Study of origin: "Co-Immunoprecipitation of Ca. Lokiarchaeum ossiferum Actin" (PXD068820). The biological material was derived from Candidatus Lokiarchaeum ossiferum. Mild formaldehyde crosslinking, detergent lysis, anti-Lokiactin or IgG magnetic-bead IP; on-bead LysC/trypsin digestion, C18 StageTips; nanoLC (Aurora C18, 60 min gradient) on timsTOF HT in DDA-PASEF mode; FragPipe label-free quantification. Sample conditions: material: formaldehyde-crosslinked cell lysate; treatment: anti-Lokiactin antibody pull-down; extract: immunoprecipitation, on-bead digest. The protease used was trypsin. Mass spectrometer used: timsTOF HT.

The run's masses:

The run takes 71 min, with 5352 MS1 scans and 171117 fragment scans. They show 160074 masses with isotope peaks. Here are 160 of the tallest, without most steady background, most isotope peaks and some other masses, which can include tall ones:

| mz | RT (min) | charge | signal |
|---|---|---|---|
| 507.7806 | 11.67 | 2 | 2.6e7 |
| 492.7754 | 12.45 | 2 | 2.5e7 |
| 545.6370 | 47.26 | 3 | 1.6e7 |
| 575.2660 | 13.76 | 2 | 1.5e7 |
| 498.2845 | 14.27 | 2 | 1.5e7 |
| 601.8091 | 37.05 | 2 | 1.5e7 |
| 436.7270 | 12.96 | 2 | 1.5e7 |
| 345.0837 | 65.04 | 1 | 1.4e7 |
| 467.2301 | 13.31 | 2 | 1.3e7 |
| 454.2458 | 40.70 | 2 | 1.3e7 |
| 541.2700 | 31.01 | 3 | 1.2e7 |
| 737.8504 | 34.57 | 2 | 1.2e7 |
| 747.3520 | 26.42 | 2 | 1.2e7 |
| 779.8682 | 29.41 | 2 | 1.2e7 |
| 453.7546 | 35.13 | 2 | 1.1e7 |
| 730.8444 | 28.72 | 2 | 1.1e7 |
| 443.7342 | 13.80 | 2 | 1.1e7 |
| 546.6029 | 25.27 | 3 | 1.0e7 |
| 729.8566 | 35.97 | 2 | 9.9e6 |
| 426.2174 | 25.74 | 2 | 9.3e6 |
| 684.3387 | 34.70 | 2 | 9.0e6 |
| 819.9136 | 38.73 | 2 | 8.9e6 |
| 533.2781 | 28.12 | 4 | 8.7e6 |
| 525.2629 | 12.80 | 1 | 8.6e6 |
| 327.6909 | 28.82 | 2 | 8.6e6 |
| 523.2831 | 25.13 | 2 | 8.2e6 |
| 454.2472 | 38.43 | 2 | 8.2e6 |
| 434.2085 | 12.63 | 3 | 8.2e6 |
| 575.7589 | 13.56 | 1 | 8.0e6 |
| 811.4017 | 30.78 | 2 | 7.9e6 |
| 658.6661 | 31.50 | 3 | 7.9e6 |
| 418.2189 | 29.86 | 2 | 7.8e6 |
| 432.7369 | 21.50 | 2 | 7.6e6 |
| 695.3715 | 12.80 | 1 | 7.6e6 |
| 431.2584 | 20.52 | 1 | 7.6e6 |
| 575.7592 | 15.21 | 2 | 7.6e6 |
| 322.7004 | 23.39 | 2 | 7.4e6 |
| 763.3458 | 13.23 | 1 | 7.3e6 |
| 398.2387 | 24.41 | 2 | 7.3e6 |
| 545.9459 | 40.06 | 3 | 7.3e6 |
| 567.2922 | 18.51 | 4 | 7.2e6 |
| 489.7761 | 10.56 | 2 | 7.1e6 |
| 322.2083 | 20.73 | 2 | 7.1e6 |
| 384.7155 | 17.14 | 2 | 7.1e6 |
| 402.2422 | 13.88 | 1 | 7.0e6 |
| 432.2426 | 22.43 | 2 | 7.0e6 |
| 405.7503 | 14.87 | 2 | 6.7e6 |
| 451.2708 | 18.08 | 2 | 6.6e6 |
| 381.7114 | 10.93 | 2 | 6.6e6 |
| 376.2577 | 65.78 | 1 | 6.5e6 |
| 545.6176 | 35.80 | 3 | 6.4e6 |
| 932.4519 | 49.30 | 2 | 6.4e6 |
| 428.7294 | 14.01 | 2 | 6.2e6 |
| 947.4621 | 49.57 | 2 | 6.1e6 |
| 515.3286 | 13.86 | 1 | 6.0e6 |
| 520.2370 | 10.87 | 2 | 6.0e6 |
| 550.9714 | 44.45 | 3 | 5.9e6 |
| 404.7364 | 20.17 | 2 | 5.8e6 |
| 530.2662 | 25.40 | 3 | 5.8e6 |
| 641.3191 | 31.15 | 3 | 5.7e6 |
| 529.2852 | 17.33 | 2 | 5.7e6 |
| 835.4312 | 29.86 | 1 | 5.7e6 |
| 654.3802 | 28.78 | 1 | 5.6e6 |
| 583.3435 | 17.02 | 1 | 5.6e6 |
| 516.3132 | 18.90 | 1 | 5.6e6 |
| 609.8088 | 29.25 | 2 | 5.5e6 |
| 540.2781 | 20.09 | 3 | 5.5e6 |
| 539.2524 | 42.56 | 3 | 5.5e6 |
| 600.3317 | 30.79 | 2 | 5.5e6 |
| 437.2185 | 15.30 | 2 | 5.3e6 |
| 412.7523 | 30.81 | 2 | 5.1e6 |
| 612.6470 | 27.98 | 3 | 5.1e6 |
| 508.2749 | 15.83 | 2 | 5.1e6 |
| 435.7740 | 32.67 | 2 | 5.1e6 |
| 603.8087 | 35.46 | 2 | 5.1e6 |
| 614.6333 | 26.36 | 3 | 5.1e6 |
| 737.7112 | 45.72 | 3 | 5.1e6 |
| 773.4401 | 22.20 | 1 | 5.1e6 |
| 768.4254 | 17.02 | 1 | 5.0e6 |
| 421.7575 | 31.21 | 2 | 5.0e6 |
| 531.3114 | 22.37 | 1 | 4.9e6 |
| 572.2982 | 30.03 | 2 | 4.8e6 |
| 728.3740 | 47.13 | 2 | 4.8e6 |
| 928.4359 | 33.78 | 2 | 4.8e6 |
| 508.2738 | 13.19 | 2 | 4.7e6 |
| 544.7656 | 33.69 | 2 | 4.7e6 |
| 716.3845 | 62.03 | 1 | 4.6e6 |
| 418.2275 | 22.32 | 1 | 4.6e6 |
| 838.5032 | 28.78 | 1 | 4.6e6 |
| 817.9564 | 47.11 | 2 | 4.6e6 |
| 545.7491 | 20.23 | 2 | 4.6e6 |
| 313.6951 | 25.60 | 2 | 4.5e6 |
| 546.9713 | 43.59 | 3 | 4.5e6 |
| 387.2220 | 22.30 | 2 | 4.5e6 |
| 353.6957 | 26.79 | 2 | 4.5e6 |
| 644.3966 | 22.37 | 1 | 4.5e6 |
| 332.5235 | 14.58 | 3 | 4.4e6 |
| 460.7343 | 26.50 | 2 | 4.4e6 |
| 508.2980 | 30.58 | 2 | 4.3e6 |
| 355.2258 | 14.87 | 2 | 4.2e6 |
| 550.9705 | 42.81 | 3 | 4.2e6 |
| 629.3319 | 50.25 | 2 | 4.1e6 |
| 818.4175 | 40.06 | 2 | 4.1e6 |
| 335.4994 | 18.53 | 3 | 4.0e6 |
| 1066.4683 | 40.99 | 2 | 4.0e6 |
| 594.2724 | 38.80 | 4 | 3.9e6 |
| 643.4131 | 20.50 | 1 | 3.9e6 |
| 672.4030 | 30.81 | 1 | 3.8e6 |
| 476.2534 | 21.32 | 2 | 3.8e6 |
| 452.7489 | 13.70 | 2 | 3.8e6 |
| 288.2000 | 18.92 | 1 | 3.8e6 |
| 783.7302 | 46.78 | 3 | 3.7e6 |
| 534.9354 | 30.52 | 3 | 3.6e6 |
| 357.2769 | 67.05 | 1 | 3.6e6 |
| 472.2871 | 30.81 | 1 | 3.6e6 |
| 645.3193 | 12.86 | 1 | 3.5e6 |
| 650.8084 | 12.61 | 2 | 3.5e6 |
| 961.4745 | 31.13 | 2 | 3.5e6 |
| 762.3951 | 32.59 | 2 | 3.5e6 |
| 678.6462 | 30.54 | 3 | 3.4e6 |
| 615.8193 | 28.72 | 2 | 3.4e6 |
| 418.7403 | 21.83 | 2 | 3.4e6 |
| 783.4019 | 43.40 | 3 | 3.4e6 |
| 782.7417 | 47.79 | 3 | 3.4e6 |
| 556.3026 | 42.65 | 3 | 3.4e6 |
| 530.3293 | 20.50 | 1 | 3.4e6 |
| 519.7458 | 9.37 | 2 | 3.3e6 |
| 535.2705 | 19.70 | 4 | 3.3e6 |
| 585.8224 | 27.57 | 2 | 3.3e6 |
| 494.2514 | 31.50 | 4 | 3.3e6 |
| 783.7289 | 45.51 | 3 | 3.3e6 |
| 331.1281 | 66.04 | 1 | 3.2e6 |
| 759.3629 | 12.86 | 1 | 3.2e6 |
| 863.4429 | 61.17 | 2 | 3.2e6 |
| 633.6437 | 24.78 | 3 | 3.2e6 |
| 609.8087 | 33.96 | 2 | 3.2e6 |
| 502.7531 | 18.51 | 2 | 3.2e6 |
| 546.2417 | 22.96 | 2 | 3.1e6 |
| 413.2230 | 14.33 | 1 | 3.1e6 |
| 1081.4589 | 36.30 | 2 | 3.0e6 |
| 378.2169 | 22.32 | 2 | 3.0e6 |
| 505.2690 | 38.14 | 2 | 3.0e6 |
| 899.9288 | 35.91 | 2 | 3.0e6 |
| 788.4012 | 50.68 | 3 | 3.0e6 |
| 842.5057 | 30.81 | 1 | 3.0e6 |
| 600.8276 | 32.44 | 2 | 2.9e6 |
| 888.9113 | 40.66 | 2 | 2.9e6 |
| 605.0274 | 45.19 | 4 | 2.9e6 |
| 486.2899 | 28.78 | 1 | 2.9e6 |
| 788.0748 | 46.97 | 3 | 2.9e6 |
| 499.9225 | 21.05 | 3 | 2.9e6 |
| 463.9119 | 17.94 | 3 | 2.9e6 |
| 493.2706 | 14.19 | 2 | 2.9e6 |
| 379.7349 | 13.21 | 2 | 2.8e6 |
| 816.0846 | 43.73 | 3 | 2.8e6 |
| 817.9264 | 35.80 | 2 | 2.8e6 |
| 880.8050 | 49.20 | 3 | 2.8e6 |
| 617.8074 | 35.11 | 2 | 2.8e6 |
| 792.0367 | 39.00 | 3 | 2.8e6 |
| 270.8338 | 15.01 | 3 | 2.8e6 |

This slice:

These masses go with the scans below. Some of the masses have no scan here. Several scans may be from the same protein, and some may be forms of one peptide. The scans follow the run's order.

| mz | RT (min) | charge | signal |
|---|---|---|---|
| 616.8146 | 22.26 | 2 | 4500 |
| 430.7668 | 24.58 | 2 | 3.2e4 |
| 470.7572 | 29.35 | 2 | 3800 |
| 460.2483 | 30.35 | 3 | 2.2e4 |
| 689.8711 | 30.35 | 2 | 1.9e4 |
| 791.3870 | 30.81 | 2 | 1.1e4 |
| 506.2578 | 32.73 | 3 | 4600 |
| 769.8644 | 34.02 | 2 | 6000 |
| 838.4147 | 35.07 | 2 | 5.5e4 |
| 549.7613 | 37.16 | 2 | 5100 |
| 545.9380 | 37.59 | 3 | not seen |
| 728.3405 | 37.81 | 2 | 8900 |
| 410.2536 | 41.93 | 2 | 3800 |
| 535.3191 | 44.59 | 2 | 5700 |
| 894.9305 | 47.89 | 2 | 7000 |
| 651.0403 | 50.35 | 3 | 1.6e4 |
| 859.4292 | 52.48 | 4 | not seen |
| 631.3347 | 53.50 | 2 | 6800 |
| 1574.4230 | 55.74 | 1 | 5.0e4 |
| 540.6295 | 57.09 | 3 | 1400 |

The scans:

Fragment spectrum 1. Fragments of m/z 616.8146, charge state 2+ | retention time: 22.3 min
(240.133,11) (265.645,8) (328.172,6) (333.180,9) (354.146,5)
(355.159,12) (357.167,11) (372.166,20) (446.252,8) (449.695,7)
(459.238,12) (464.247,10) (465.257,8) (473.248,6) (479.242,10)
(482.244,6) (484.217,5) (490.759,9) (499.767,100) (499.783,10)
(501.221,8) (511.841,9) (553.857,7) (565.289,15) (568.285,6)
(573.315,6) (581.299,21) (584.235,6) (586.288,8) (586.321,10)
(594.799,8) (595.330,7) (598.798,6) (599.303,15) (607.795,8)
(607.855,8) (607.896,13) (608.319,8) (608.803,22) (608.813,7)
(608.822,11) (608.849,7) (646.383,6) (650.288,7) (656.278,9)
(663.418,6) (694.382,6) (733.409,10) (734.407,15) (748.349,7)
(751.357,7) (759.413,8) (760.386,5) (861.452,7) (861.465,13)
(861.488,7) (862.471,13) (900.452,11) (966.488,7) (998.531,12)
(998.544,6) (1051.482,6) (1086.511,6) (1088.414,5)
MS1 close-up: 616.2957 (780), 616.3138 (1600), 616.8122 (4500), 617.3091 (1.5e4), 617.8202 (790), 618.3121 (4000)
Ranking:
- AYHQSSLIGEK	confident, 99%
Annotation: 333.180 -> y3, 372.166 -> b3, 446.252 -> y4, 479.242 -> b9++, 490.759 -> y9-H2O++, 499.767 -> y9++, 581.299 -> y10++, 646.383 -> y6, 656.278 -> b6-H2O, 733.409 -> y7, 861.465 -> y8, 862.471 -> y8 iso1, 900.452 -> b8, 998.531 -> y9, 1086.511 -> b10

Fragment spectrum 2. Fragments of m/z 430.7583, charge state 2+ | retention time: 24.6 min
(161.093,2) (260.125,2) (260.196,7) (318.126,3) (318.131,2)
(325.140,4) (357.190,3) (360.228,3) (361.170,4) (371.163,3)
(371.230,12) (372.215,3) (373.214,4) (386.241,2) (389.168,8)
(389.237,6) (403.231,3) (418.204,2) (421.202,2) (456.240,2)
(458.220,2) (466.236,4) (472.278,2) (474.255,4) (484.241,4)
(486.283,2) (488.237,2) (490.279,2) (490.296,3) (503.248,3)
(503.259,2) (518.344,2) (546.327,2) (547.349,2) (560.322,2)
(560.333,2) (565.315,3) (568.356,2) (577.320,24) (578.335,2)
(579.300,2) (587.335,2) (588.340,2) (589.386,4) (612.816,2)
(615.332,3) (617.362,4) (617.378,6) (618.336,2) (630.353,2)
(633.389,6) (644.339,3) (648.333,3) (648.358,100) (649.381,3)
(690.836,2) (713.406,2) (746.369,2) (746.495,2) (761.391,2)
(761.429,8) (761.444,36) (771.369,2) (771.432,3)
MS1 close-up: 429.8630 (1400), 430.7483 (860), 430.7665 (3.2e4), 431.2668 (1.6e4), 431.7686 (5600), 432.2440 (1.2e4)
Ranking:
- VLASTEIK	confident, 99%
Annotation: 260.125 -> int AST, 260.196 -> y2, 318.131 -> int STE, 371.230 -> b4, 372.215 -> y3-NH3, 389.168 -> int ASTE, 389.237 -> y3, 472.278 -> b5, 577.320 -> y5, 630.353 -> y6-H2O, 648.358 -> y6, 761.444 -> y7

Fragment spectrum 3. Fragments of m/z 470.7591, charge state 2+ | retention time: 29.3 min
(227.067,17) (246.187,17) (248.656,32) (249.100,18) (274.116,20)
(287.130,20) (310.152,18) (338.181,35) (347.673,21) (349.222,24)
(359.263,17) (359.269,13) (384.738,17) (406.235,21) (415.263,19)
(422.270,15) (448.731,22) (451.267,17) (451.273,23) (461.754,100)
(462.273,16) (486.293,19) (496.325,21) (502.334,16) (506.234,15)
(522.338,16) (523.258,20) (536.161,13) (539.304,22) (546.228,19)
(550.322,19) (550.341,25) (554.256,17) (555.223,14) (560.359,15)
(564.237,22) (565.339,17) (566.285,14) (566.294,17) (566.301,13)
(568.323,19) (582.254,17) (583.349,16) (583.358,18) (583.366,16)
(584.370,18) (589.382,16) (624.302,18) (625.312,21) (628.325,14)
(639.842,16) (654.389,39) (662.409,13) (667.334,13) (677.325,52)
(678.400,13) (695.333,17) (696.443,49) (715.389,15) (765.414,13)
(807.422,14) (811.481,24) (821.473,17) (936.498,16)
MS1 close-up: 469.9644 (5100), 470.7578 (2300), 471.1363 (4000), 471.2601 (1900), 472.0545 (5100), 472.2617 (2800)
Ranking:
- EDLSHLVK	confident, 99%
Annotation: 227.067 -> b2-H2O, 338.181 -> int LSH, 359.263 -> y3, 406.235 -> y7++, 451.267 -> int LSHL, 461.754 -> precursor-H2O++, 496.325 -> y4, 554.256 -> a5, 564.237 -> b5-H2O, 565.339 -> y5-H2O, 582.254 -> b5, 583.358 -> y5, 677.325 -> b6-H2O, 695.333 -> b6, 696.443 -> y6, 811.481 -> y7

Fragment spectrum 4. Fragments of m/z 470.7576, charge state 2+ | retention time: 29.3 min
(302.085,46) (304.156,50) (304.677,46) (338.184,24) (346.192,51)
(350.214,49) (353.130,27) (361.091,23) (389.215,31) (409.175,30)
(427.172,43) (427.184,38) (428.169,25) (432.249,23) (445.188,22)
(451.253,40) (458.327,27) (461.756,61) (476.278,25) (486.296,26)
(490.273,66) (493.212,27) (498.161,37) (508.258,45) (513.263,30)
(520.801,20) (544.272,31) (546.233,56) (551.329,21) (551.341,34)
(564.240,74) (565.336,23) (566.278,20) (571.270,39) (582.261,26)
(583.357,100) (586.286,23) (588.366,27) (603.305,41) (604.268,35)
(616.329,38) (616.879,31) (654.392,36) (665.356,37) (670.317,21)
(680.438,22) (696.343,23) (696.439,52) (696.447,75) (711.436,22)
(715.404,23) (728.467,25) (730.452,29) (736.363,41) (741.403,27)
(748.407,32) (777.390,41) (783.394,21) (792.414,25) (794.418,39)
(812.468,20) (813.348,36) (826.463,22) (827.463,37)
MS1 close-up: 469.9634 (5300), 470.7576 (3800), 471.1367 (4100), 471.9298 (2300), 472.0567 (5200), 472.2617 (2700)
Same precursor as scan 3 and at about the same time. The peaks in common include scan 3's b5, y5 and y6.
Ranking:
- EDLSHLVK	probable, 95%
Annotation: 427.184 -> b4-H2O, 445.188 -> b4, 461.756 -> precursor-H2O++, 564.240 -> b5-H2O, 565.336 -> y5-H2O, 582.261 -> b5, 583.357 -> y5, 696.439 -> y6, 794.418 -> b7

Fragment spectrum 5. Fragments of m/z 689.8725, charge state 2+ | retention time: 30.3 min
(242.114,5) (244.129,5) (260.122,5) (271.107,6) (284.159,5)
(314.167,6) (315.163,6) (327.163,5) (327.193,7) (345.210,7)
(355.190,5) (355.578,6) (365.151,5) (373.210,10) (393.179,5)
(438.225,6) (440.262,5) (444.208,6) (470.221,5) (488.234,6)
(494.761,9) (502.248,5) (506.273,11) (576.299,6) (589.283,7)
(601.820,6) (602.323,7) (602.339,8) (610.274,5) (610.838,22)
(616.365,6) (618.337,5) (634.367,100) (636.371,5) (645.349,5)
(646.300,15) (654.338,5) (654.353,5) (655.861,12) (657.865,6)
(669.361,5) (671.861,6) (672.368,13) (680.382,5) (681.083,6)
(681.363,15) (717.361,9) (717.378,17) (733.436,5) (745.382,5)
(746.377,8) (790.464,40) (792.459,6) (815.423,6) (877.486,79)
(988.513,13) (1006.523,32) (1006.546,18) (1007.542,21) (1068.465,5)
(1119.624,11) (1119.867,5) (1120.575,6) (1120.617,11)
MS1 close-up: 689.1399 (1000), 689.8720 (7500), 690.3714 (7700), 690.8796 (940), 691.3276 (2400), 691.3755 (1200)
Ranking:
- ASTLESGVPSRFK	confident, 99%
Annotation: 242.114 -> b3-H2O, 244.129 -> int SGV, 260.122 -> b3, 284.159 -> int VPS, 373.210 -> b4, 440.262 -> int VPSR, 494.761 -> y9-H2O++, 502.248 -> b5, 589.283 -> b6, 601.820 -> y11-H2O++, 602.323 -> y11-NH3++, 610.838 -> y11++, 616.365 -> y5-H2O, 634.367 -> y5, 645.349 -> y12-H2O++, 646.300 -> b7, 654.353 -> y12++, 681.363 -> precursor-NH3++, 717.378 -> a8, 733.436 -> y6, 745.382 -> b8, 790.464 -> y7, 877.486 -> y8, 988.513 -> y9-H2O, 1006.523 -> y9, 1119.624 -> y10

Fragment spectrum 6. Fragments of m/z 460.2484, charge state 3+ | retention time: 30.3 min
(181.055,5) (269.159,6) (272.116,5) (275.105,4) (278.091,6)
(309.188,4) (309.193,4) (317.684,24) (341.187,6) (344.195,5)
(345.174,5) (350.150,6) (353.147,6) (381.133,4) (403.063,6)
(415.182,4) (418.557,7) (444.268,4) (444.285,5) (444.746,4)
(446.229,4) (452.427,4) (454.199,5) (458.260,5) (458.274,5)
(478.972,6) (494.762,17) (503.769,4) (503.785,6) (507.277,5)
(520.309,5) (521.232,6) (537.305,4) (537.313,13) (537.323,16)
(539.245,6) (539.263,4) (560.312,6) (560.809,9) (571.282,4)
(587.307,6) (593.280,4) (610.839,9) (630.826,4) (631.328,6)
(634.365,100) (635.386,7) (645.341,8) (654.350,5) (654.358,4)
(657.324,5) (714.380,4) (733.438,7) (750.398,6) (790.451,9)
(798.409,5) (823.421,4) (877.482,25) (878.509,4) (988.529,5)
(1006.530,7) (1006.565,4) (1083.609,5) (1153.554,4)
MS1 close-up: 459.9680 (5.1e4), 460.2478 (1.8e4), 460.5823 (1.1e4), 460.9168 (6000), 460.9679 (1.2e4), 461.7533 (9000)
Same neutral mass as scan 5, at another charge and at about the same time. Recurring here: that scan's y5, y6, y7, y8, y9, y11++ and y12++.
Ranking:
- ASTLESGVPSRFK	confident, 99%
Annotation: 269.159 -> y4++, 317.684 -> y5++, 494.762 -> y9-H2O++, 503.769 -> y9++, 537.313 -> y4, 560.312 -> y10++, 571.282 -> b6-H2O, 610.839 -> y11++, 634.365 -> y5, 645.341 -> y12-H2O++, 654.350 -> y12++, 733.438 -> y6, 790.451 -> y7, 877.482 -> y8, 988.529 -> y9-H2O, 1006.530 -> y9

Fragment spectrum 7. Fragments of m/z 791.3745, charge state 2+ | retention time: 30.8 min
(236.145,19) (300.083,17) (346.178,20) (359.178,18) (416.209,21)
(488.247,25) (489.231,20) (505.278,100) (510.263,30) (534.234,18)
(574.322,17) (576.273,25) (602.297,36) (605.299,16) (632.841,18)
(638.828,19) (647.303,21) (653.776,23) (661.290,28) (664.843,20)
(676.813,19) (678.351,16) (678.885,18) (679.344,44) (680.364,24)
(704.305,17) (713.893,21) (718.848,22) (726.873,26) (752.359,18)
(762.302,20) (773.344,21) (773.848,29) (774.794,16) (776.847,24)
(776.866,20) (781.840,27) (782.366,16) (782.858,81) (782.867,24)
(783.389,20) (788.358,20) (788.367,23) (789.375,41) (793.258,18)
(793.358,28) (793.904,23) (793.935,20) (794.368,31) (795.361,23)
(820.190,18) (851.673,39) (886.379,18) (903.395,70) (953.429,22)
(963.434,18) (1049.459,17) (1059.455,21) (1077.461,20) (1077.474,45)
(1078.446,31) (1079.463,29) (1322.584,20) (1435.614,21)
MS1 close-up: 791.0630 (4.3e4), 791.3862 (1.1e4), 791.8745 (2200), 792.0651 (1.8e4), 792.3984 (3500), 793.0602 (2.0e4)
Ranking:
- RMSNLADDSSPFNK	confident, 99%
Annotation: 488.247 -> y4-NH3, 489.231 -> b4, 505.278 -> y4, 602.297 -> b5, 661.290 -> b12++, 679.344 -> y6, 704.305 -> y13-H2O++, 782.366 -> precursor-H2O++, 782.858 -> precursor-NH3++, 782.867 -> precursor-H2O++ iso1, 788.367 -> b7, 794.368 -> y7, 886.379 -> b8-NH3, 903.395 -> b8, 1049.459 -> a10, 1059.455 -> b10-H2O, 1077.461 -> b10, 1435.614 -> b13

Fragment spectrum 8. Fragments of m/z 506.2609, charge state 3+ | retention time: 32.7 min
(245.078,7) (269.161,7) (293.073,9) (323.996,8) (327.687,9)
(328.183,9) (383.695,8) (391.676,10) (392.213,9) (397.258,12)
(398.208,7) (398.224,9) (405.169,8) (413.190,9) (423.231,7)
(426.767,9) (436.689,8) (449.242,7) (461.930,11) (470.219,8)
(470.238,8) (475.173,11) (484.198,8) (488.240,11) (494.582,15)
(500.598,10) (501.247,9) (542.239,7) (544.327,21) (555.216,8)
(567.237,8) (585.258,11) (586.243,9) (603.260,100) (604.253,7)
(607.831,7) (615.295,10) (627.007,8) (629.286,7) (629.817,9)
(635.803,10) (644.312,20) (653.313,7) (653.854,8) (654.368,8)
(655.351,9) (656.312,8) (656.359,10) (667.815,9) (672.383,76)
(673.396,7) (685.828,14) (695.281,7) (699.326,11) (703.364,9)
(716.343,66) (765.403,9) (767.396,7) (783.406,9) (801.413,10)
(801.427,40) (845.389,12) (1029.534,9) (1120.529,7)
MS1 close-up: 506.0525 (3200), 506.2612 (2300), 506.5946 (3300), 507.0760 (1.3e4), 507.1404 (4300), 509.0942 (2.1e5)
Ranking:
- KTEEDLEQFHLK	confident, 99%
Annotation: 245.078 -> int ED, 328.183 -> y5-NH3++, 392.213 -> y6-H2O++, 397.258 -> y3, 413.190 -> int QFH, 449.242 -> y7-NH3++, 470.219 -> b4-H2O, 488.240 -> b4, 542.239 -> int EQFH, 544.327 -> y4, 585.258 -> b5-H2O, 586.243 -> b5-NH3, 603.260 -> b5, 629.286 -> b10++, 635.803 -> y10-NH3++, 644.312 -> y10++, 655.351 -> y5-NH3, 672.383 -> y5, 685.828 -> b11++, 699.326 -> b6-NH3, 716.343 -> b6, 783.406 -> y6-H2O, 801.427 -> y6, 845.389 -> b7, 1029.534 -> y8, 1120.529 -> b9

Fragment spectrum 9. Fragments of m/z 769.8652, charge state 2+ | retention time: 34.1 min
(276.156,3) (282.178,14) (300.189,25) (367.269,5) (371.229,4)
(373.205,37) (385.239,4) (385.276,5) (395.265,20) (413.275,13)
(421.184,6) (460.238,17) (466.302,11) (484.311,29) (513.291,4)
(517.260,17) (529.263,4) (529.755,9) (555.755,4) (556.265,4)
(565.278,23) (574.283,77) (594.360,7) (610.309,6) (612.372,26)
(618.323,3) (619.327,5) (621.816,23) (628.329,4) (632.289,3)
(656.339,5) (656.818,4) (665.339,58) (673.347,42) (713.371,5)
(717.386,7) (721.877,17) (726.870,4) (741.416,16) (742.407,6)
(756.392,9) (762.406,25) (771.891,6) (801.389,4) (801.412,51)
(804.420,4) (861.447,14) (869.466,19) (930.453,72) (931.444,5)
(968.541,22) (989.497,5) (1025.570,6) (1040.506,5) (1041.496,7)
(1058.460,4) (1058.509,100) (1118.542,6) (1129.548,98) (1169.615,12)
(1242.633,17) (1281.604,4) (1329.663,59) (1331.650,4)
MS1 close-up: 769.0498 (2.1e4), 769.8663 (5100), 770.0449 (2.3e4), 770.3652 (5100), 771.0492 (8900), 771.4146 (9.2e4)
Ranking:
- AWYEQGSVSEVQR	probable, 90%
Annotation: 421.184 -> b3, 618.323 -> y5, 632.289 -> y11-H2O++, 717.386 -> y6, 804.420 -> y7, 861.447 -> y8, 989.497 -> y9, 1118.542 -> y10, 1281.604 -> y11

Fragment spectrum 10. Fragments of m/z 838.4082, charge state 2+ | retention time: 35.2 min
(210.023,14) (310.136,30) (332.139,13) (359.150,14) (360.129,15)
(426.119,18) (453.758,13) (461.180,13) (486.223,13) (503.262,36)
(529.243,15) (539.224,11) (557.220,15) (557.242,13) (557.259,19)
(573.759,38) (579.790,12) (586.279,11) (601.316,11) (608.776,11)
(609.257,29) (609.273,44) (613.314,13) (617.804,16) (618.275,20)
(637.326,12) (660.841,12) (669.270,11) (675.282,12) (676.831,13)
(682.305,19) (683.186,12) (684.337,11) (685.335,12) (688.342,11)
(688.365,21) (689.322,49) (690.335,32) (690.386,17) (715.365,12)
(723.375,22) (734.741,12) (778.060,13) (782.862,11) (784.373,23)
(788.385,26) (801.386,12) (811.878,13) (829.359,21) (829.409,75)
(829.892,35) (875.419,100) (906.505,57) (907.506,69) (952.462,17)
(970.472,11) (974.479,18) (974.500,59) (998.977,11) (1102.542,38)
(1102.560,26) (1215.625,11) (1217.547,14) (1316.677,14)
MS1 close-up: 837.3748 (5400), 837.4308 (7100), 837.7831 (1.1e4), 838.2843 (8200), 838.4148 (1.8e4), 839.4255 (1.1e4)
Ranking:
- QCQTLQVSVADAEQR	confident, 99%
Annotation: 332.139 -> a3, 360.129 -> b3, 461.180 -> b4, 486.223 -> y4-NH3, 503.262 -> y4, 557.242 -> b5-NH3, 618.275 -> y5, 689.322 -> y6, 784.373 -> b7-NH3, 788.385 -> y7, 801.386 -> b7, 829.409 -> precursor-H2O++, 829.892 -> precursor-NH3++, 875.419 -> y8, 970.472 -> b9-NH3, 974.500 -> y9, 1102.542 -> y10, 1215.625 -> y11, 1316.677 -> y12

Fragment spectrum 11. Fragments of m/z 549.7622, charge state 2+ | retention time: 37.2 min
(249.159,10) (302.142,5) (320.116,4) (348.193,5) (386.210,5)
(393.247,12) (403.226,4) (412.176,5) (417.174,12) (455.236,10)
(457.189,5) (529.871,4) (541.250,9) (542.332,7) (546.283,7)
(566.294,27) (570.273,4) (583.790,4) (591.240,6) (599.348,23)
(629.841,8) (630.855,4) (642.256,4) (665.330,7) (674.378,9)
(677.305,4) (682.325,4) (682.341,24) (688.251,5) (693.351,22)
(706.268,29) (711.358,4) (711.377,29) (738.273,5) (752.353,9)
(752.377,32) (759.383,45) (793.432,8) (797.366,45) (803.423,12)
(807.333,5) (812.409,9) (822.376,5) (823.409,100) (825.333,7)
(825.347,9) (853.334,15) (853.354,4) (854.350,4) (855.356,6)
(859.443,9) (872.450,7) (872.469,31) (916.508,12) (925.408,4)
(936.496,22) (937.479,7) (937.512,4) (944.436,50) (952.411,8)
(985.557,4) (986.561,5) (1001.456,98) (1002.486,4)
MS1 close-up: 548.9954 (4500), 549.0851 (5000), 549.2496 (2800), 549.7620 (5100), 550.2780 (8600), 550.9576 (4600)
Ranking:
- PGFDSSDFVK	confident, 99%
Annotation: 393.247 -> y3, 417.174 -> b4, 541.250 -> precursor-NH3++, 591.240 -> b6, 682.341 -> y6, 688.251 -> b7-H2O, 706.268 -> b7, 797.366 -> y7, 853.334 -> b8, 944.436 -> y8, 952.411 -> b9, 1001.456 -> y9

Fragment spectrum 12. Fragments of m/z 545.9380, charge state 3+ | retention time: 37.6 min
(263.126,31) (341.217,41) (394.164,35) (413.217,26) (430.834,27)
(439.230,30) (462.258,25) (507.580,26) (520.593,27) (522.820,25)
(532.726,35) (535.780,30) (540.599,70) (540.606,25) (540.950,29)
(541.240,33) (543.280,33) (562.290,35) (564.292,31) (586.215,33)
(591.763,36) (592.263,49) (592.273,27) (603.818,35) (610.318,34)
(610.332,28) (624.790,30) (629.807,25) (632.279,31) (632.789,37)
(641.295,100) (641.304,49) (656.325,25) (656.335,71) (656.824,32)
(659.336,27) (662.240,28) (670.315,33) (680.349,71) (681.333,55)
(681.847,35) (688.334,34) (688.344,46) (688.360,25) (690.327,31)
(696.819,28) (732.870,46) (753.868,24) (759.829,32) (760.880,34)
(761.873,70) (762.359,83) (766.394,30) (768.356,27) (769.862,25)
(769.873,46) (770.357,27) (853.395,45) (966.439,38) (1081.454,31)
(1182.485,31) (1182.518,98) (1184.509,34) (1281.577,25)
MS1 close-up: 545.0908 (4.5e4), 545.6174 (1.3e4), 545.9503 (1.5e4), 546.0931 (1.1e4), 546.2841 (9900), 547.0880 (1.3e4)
Ranking:
- IGALVTDNYEFHEK	probable, 90%
Annotation: 413.217 -> y3, 532.726 -> y8-NH3++, 541.240 -> y8++, 591.763 -> y9++, 592.263 -> y9++ iso1, 632.279 -> y10-H2O++, 632.789 -> y10-NH3++, 641.295 -> y10++, 761.873 -> y13++, 966.439 -> y7, 1081.454 -> y8, 1182.518 -> y9, 1281.577 -> y10

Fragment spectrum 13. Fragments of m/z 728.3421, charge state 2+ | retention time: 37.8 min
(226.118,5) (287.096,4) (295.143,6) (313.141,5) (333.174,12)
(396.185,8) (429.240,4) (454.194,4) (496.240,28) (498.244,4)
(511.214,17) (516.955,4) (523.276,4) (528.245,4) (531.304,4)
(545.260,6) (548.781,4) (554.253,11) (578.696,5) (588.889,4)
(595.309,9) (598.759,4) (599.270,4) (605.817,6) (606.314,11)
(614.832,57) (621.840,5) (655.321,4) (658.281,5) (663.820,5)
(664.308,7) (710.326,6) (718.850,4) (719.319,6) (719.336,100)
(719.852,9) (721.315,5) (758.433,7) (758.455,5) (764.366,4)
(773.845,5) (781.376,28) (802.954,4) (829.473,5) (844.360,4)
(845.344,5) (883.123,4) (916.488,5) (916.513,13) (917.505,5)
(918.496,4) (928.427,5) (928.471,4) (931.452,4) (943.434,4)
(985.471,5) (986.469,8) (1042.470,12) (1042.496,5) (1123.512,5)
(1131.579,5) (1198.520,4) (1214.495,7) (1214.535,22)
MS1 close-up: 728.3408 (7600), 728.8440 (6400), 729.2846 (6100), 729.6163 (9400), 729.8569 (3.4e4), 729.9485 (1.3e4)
Ranking:
- QIGDGGFGEVYEGK	confident, 99%
Annotation: 333.174 -> y3, 396.185 -> b4-H2O, 454.194 -> b5-NH3, 496.240 -> y4, 511.214 -> b6-NH3, 528.245 -> b6, 595.309 -> y5, 598.759 -> y12-H2O++, 658.281 -> b7-NH3, 664.308 -> y13++, 719.336 -> precursor-H2O++, 781.376 -> y7, 844.360 -> b9-NH3, 928.427 -> y8, 943.434 -> b10-NH3, 985.471 -> y9, 1042.496 -> y10, 1123.512 -> b11, 1214.535 -> y12

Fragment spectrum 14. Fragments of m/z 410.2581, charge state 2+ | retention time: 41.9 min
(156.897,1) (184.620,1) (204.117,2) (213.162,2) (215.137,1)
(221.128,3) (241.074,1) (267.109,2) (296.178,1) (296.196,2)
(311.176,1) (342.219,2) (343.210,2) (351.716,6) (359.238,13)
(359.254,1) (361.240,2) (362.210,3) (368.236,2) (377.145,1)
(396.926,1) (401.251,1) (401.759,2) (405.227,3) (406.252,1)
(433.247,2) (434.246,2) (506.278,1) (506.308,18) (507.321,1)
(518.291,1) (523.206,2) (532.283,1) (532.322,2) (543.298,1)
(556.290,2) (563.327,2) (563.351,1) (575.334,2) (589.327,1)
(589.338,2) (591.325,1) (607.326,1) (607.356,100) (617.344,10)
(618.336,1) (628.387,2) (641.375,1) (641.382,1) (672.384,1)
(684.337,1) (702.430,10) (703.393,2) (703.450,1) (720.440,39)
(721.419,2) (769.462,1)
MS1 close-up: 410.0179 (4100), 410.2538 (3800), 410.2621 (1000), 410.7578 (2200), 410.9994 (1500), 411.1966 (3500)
Ranking:
- VLTFLAR	confident, 98%
Annotation: 213.162 -> b2, 215.137 -> int LT, 296.196 -> b3-H2O, 351.716 -> y6-H2O++, 359.238 -> y3, 362.210 -> int LTF, 401.251 -> precursor-H2O++, 433.247 -> int TFLA, 506.308 -> y4, 607.356 -> y5, 702.430 -> y6-H2O, 720.440 -> y6

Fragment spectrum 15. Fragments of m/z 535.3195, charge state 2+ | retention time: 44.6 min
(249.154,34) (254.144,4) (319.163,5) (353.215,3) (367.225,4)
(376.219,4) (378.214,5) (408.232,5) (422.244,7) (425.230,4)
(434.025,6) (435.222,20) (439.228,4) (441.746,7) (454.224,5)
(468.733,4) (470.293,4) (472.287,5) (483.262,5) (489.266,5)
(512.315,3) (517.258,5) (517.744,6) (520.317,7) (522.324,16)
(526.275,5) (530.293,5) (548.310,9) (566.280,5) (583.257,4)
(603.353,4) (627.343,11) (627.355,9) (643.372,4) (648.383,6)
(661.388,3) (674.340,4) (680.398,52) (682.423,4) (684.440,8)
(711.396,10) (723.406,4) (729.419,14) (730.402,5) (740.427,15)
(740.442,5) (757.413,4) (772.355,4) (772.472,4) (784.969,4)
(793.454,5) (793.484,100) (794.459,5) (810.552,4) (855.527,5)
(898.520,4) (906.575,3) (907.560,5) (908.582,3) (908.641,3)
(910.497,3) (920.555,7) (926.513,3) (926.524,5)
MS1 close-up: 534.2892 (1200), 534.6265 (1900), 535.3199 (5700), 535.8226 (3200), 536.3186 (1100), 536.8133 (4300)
Ranking:
- YIIGTYIVK	confident, 98%
Annotation: 435.222 -> int IGTY, 520.317 -> a5, 522.324 -> y4, 530.293 -> b5-H2O, 548.310 -> b5, 680.398 -> y6, 793.484 -> y7, 906.575 -> y8

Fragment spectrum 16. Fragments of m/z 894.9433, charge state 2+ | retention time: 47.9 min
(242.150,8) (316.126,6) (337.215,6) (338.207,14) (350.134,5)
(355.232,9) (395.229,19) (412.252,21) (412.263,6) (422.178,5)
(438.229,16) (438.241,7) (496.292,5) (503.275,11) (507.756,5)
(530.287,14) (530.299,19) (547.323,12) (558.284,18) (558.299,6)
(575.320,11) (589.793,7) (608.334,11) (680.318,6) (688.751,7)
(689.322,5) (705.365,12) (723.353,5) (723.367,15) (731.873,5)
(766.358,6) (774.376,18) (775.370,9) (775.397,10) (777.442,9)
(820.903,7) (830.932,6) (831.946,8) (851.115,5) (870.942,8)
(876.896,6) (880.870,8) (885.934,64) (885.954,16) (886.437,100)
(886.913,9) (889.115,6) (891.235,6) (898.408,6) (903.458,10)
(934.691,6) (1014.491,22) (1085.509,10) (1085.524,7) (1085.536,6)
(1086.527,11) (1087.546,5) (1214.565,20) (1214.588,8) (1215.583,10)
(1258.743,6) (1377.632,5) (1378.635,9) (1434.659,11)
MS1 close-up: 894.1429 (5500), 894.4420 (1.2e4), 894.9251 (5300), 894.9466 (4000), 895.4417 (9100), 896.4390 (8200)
Ranking:
- QLLGYEAQYDAVSGFK	confident, 99%
Annotation: 242.150 -> b2, 338.207 -> b3-NH3, 350.134 -> int GYE, 355.232 -> b3, 395.229 -> b4-NH3, 412.252 -> b4, 438.229 -> y4, 507.756 -> y9++, 547.323 -> a5, 558.299 -> b5-NH3, 575.320 -> b5, 608.334 -> y6, 680.318 -> y12-H2O++, 689.322 -> y12++, 705.365 -> y7-H2O, 723.367 -> y7, 774.376 -> y14++, 775.397 -> b7, 885.934 -> precursor-H2O++, 886.437 -> y8, 903.458 -> b8, 1014.491 -> y9, 1085.524 -> y10, 1214.565 -> y11, 1377.632 -> y12, 1434.659 -> y13

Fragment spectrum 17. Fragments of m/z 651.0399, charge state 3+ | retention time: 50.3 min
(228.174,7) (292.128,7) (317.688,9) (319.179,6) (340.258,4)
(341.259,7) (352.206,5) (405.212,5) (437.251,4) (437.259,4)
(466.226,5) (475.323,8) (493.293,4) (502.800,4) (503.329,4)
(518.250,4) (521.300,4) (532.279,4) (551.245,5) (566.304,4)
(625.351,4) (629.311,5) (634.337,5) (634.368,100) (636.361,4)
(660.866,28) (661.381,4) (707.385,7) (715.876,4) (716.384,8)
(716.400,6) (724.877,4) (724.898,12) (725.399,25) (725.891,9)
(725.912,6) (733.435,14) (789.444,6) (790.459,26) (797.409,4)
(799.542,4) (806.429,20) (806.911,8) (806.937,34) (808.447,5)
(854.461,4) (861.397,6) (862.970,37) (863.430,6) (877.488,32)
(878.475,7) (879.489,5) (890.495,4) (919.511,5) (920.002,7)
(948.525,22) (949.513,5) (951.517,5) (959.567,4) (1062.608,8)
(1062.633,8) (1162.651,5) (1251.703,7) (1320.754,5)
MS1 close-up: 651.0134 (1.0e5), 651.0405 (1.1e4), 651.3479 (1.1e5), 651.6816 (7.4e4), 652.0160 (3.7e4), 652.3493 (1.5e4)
Ranking:
- LLIYKASTLASGVPSRFK	probable, 90%
Annotation: 317.688 -> y5++, 340.258 -> b3, 437.259 -> b8-NH3++, 503.329 -> b4, 625.351 -> y12++, 634.368 -> y5, 660.866 -> y13++, 716.400 -> y6-NH3, 733.435 -> y6, 790.459 -> y7, 854.461 -> y16-NH3++, 877.488 -> y8, 948.525 -> y9, 1162.651 -> y11

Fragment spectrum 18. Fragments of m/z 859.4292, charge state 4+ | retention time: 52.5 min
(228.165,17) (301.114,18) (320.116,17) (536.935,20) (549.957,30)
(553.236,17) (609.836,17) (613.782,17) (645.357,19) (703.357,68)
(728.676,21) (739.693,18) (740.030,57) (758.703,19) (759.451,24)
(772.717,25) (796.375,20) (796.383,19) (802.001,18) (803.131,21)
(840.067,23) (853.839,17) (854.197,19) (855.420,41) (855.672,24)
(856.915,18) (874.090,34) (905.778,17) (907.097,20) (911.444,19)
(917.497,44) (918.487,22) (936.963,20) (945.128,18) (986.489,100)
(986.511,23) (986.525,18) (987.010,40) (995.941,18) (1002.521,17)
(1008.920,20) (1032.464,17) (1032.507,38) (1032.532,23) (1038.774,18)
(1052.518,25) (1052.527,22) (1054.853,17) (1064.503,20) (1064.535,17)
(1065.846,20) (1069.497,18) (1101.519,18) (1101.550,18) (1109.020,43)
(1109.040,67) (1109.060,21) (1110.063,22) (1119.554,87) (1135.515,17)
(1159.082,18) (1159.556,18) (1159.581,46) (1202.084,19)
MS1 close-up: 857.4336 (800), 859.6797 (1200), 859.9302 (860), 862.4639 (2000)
Ranking:
- VKPTISSDYILHPQDYNMNVSDTLNDVVEK	possible, 60%
- none of these	possible, 40%
Annotation: 703.357 -> y6, 739.693 -> b19+++, 772.717 -> b20+++, 840.067 -> b22+++, 911.444 -> b24+++, 917.497 -> y8, 986.489 -> b17++, 1032.464 -> y18-NH3++, 1032.532 -> y9, 1101.550 -> y10-H2O, 1109.040 -> b19++, 1119.554 -> y10, 1202.084 -> b21++

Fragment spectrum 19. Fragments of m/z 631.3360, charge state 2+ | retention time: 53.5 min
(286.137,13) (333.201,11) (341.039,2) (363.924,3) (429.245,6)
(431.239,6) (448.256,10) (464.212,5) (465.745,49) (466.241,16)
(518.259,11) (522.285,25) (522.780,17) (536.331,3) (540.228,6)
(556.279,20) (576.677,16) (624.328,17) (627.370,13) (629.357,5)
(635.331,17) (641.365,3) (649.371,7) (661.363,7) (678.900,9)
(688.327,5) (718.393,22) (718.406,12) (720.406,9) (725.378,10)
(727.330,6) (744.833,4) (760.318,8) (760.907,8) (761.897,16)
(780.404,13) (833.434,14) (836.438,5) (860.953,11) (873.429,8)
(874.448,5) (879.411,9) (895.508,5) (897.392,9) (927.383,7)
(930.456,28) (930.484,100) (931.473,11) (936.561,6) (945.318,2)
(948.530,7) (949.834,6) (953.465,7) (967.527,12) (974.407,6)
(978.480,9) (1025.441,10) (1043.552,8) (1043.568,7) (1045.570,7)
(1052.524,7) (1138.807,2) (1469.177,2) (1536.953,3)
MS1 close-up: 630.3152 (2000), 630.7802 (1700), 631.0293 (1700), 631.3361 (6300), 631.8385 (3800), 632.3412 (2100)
Ranking:
- FALPDISEIEK	probable, 95%
Annotation: 429.245 -> b4, 465.745 -> y8++, 522.285 -> y9++, 718.393 -> y6, 833.434 -> y7, 873.429 -> b8, 930.484 -> y8, 1043.568 -> y9

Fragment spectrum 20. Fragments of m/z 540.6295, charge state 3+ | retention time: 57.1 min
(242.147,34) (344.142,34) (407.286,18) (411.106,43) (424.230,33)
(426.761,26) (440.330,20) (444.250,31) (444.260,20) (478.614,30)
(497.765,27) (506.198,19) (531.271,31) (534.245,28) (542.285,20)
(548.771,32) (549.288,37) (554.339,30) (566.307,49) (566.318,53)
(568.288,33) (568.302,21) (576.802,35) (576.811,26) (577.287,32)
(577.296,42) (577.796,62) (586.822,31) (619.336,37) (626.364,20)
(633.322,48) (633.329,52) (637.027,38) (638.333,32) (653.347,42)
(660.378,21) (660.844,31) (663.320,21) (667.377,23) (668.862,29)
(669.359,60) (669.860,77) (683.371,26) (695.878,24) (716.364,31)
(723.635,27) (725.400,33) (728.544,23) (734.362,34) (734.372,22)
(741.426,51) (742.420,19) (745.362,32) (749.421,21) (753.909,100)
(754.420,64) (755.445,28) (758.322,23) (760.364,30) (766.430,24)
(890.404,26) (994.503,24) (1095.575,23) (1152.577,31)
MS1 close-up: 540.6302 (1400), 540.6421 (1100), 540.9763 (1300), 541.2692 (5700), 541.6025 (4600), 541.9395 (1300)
Ranking:
- LGLALGTFLDMQGKR	probable, 90%
Annotation: 424.230 -> y7++, 497.765 -> y8++, 568.288 -> y10-NH3++, 576.802 -> y10++, 619.336 -> y5, 633.329 -> y11++, 668.862 -> y12++, 716.364 -> y6-H2O, 725.400 -> y13++, 734.362 -> y6, 753.909 -> y14++, 755.445 -> b8-H2O, 994.503 -> y8, 1095.575 -> y9, 1152.577 -> y10

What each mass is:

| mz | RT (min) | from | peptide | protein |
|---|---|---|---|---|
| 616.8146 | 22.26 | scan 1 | AYHQSSLIGEK | Restriction endonuclease (A0ABY6HXK2) |
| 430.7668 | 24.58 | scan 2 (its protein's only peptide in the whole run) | VLASTEIK | Uncharacterized protein (A0ABY6HTC5) (rests on one peptide) |
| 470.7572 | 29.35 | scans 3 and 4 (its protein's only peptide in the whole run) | EDLSHLVK | DUF47 family protein (A0ABY6HSZ2) (rests on one peptide) |
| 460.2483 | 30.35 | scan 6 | ASTLESGVPSRFK | - |
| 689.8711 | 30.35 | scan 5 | ASTLESGVPSRFK | - |
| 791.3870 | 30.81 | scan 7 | RMSNLADDSSPFNK | LL-diaminopimelate aminotransferase (A0ABY6HLD2) |
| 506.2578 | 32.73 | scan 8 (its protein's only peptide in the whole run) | KTEEDLEQFHLK | CpXC domain-containing protein (A0ABY6HS58) (rests on one peptide) |
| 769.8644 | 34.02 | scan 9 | AWYEQGSVSEVQR | Phosphoglucomutase/phosphomannomutase (A0ABY6I0Y3) |
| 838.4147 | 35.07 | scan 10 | QCQTLQVSVADAEQR | - |
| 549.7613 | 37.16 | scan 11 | PGFDSSDFVK | LL-diaminopimelate aminotransferase (A0ABY6HLD2) |
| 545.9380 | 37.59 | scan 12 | IGALVTDNYEFHEK | LL-diaminopimelate aminotransferase (A0ABY6HLD2) |
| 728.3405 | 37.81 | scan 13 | QIGDGGFGEVYEGK | Serine/threonine-protein kinase PknD (A0ABY6HSM2) |
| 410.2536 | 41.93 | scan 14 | VLTFLAR | Phosphoglucomutase/phosphomannomutase (A0ABY6I0Y3) |
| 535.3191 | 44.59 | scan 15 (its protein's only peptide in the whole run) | YIIGTYIVK | 2,3-diketo-5-methylthiopentyl-1-phosphate enolase (A0ABY6HYZ9) (rests on one peptide) |
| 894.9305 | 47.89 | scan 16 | QLLGYEAQYDAVSGFK | GDP-mannose 4,6-dehydratase (A0ABY6HWY8) |
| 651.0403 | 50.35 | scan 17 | LLIYKASTLASGVPSRFK | - |
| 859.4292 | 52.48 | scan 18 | VKPTISSDYILHPQDYNMNVSDTLNDVVEK (uncertain) | Serine/threonine-protein kinase PknD (A0ABY6HSM2), if the peptide is right |
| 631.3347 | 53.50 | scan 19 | FALPDISEIEK | LL-diaminopimelate aminotransferase (A0ABY6HLD2) |
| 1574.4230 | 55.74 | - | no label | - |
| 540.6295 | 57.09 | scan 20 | LGLALGTFLDMQGKR | Phosphoglucomutase/phosphomannomutase (A0ABY6I0Y3) |

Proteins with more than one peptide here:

- Scans 7, 11, 12 and 19: 4 peptides of LL-diaminopimelate aminotransferase (NEF87_000606, A0ABY6HLD2). These scans cover residues 64-77, 173-183, 276-289 and 369-378 of its 448 residues.
- Scans 9, 14 and 20: 3 peptides of Phosphoglucomutase/phosphomannomutase (NEF87_004644, A0ABY6I0Y3). These scans cover residues 29-43, 142-154 and 265-271 of its 480 residues.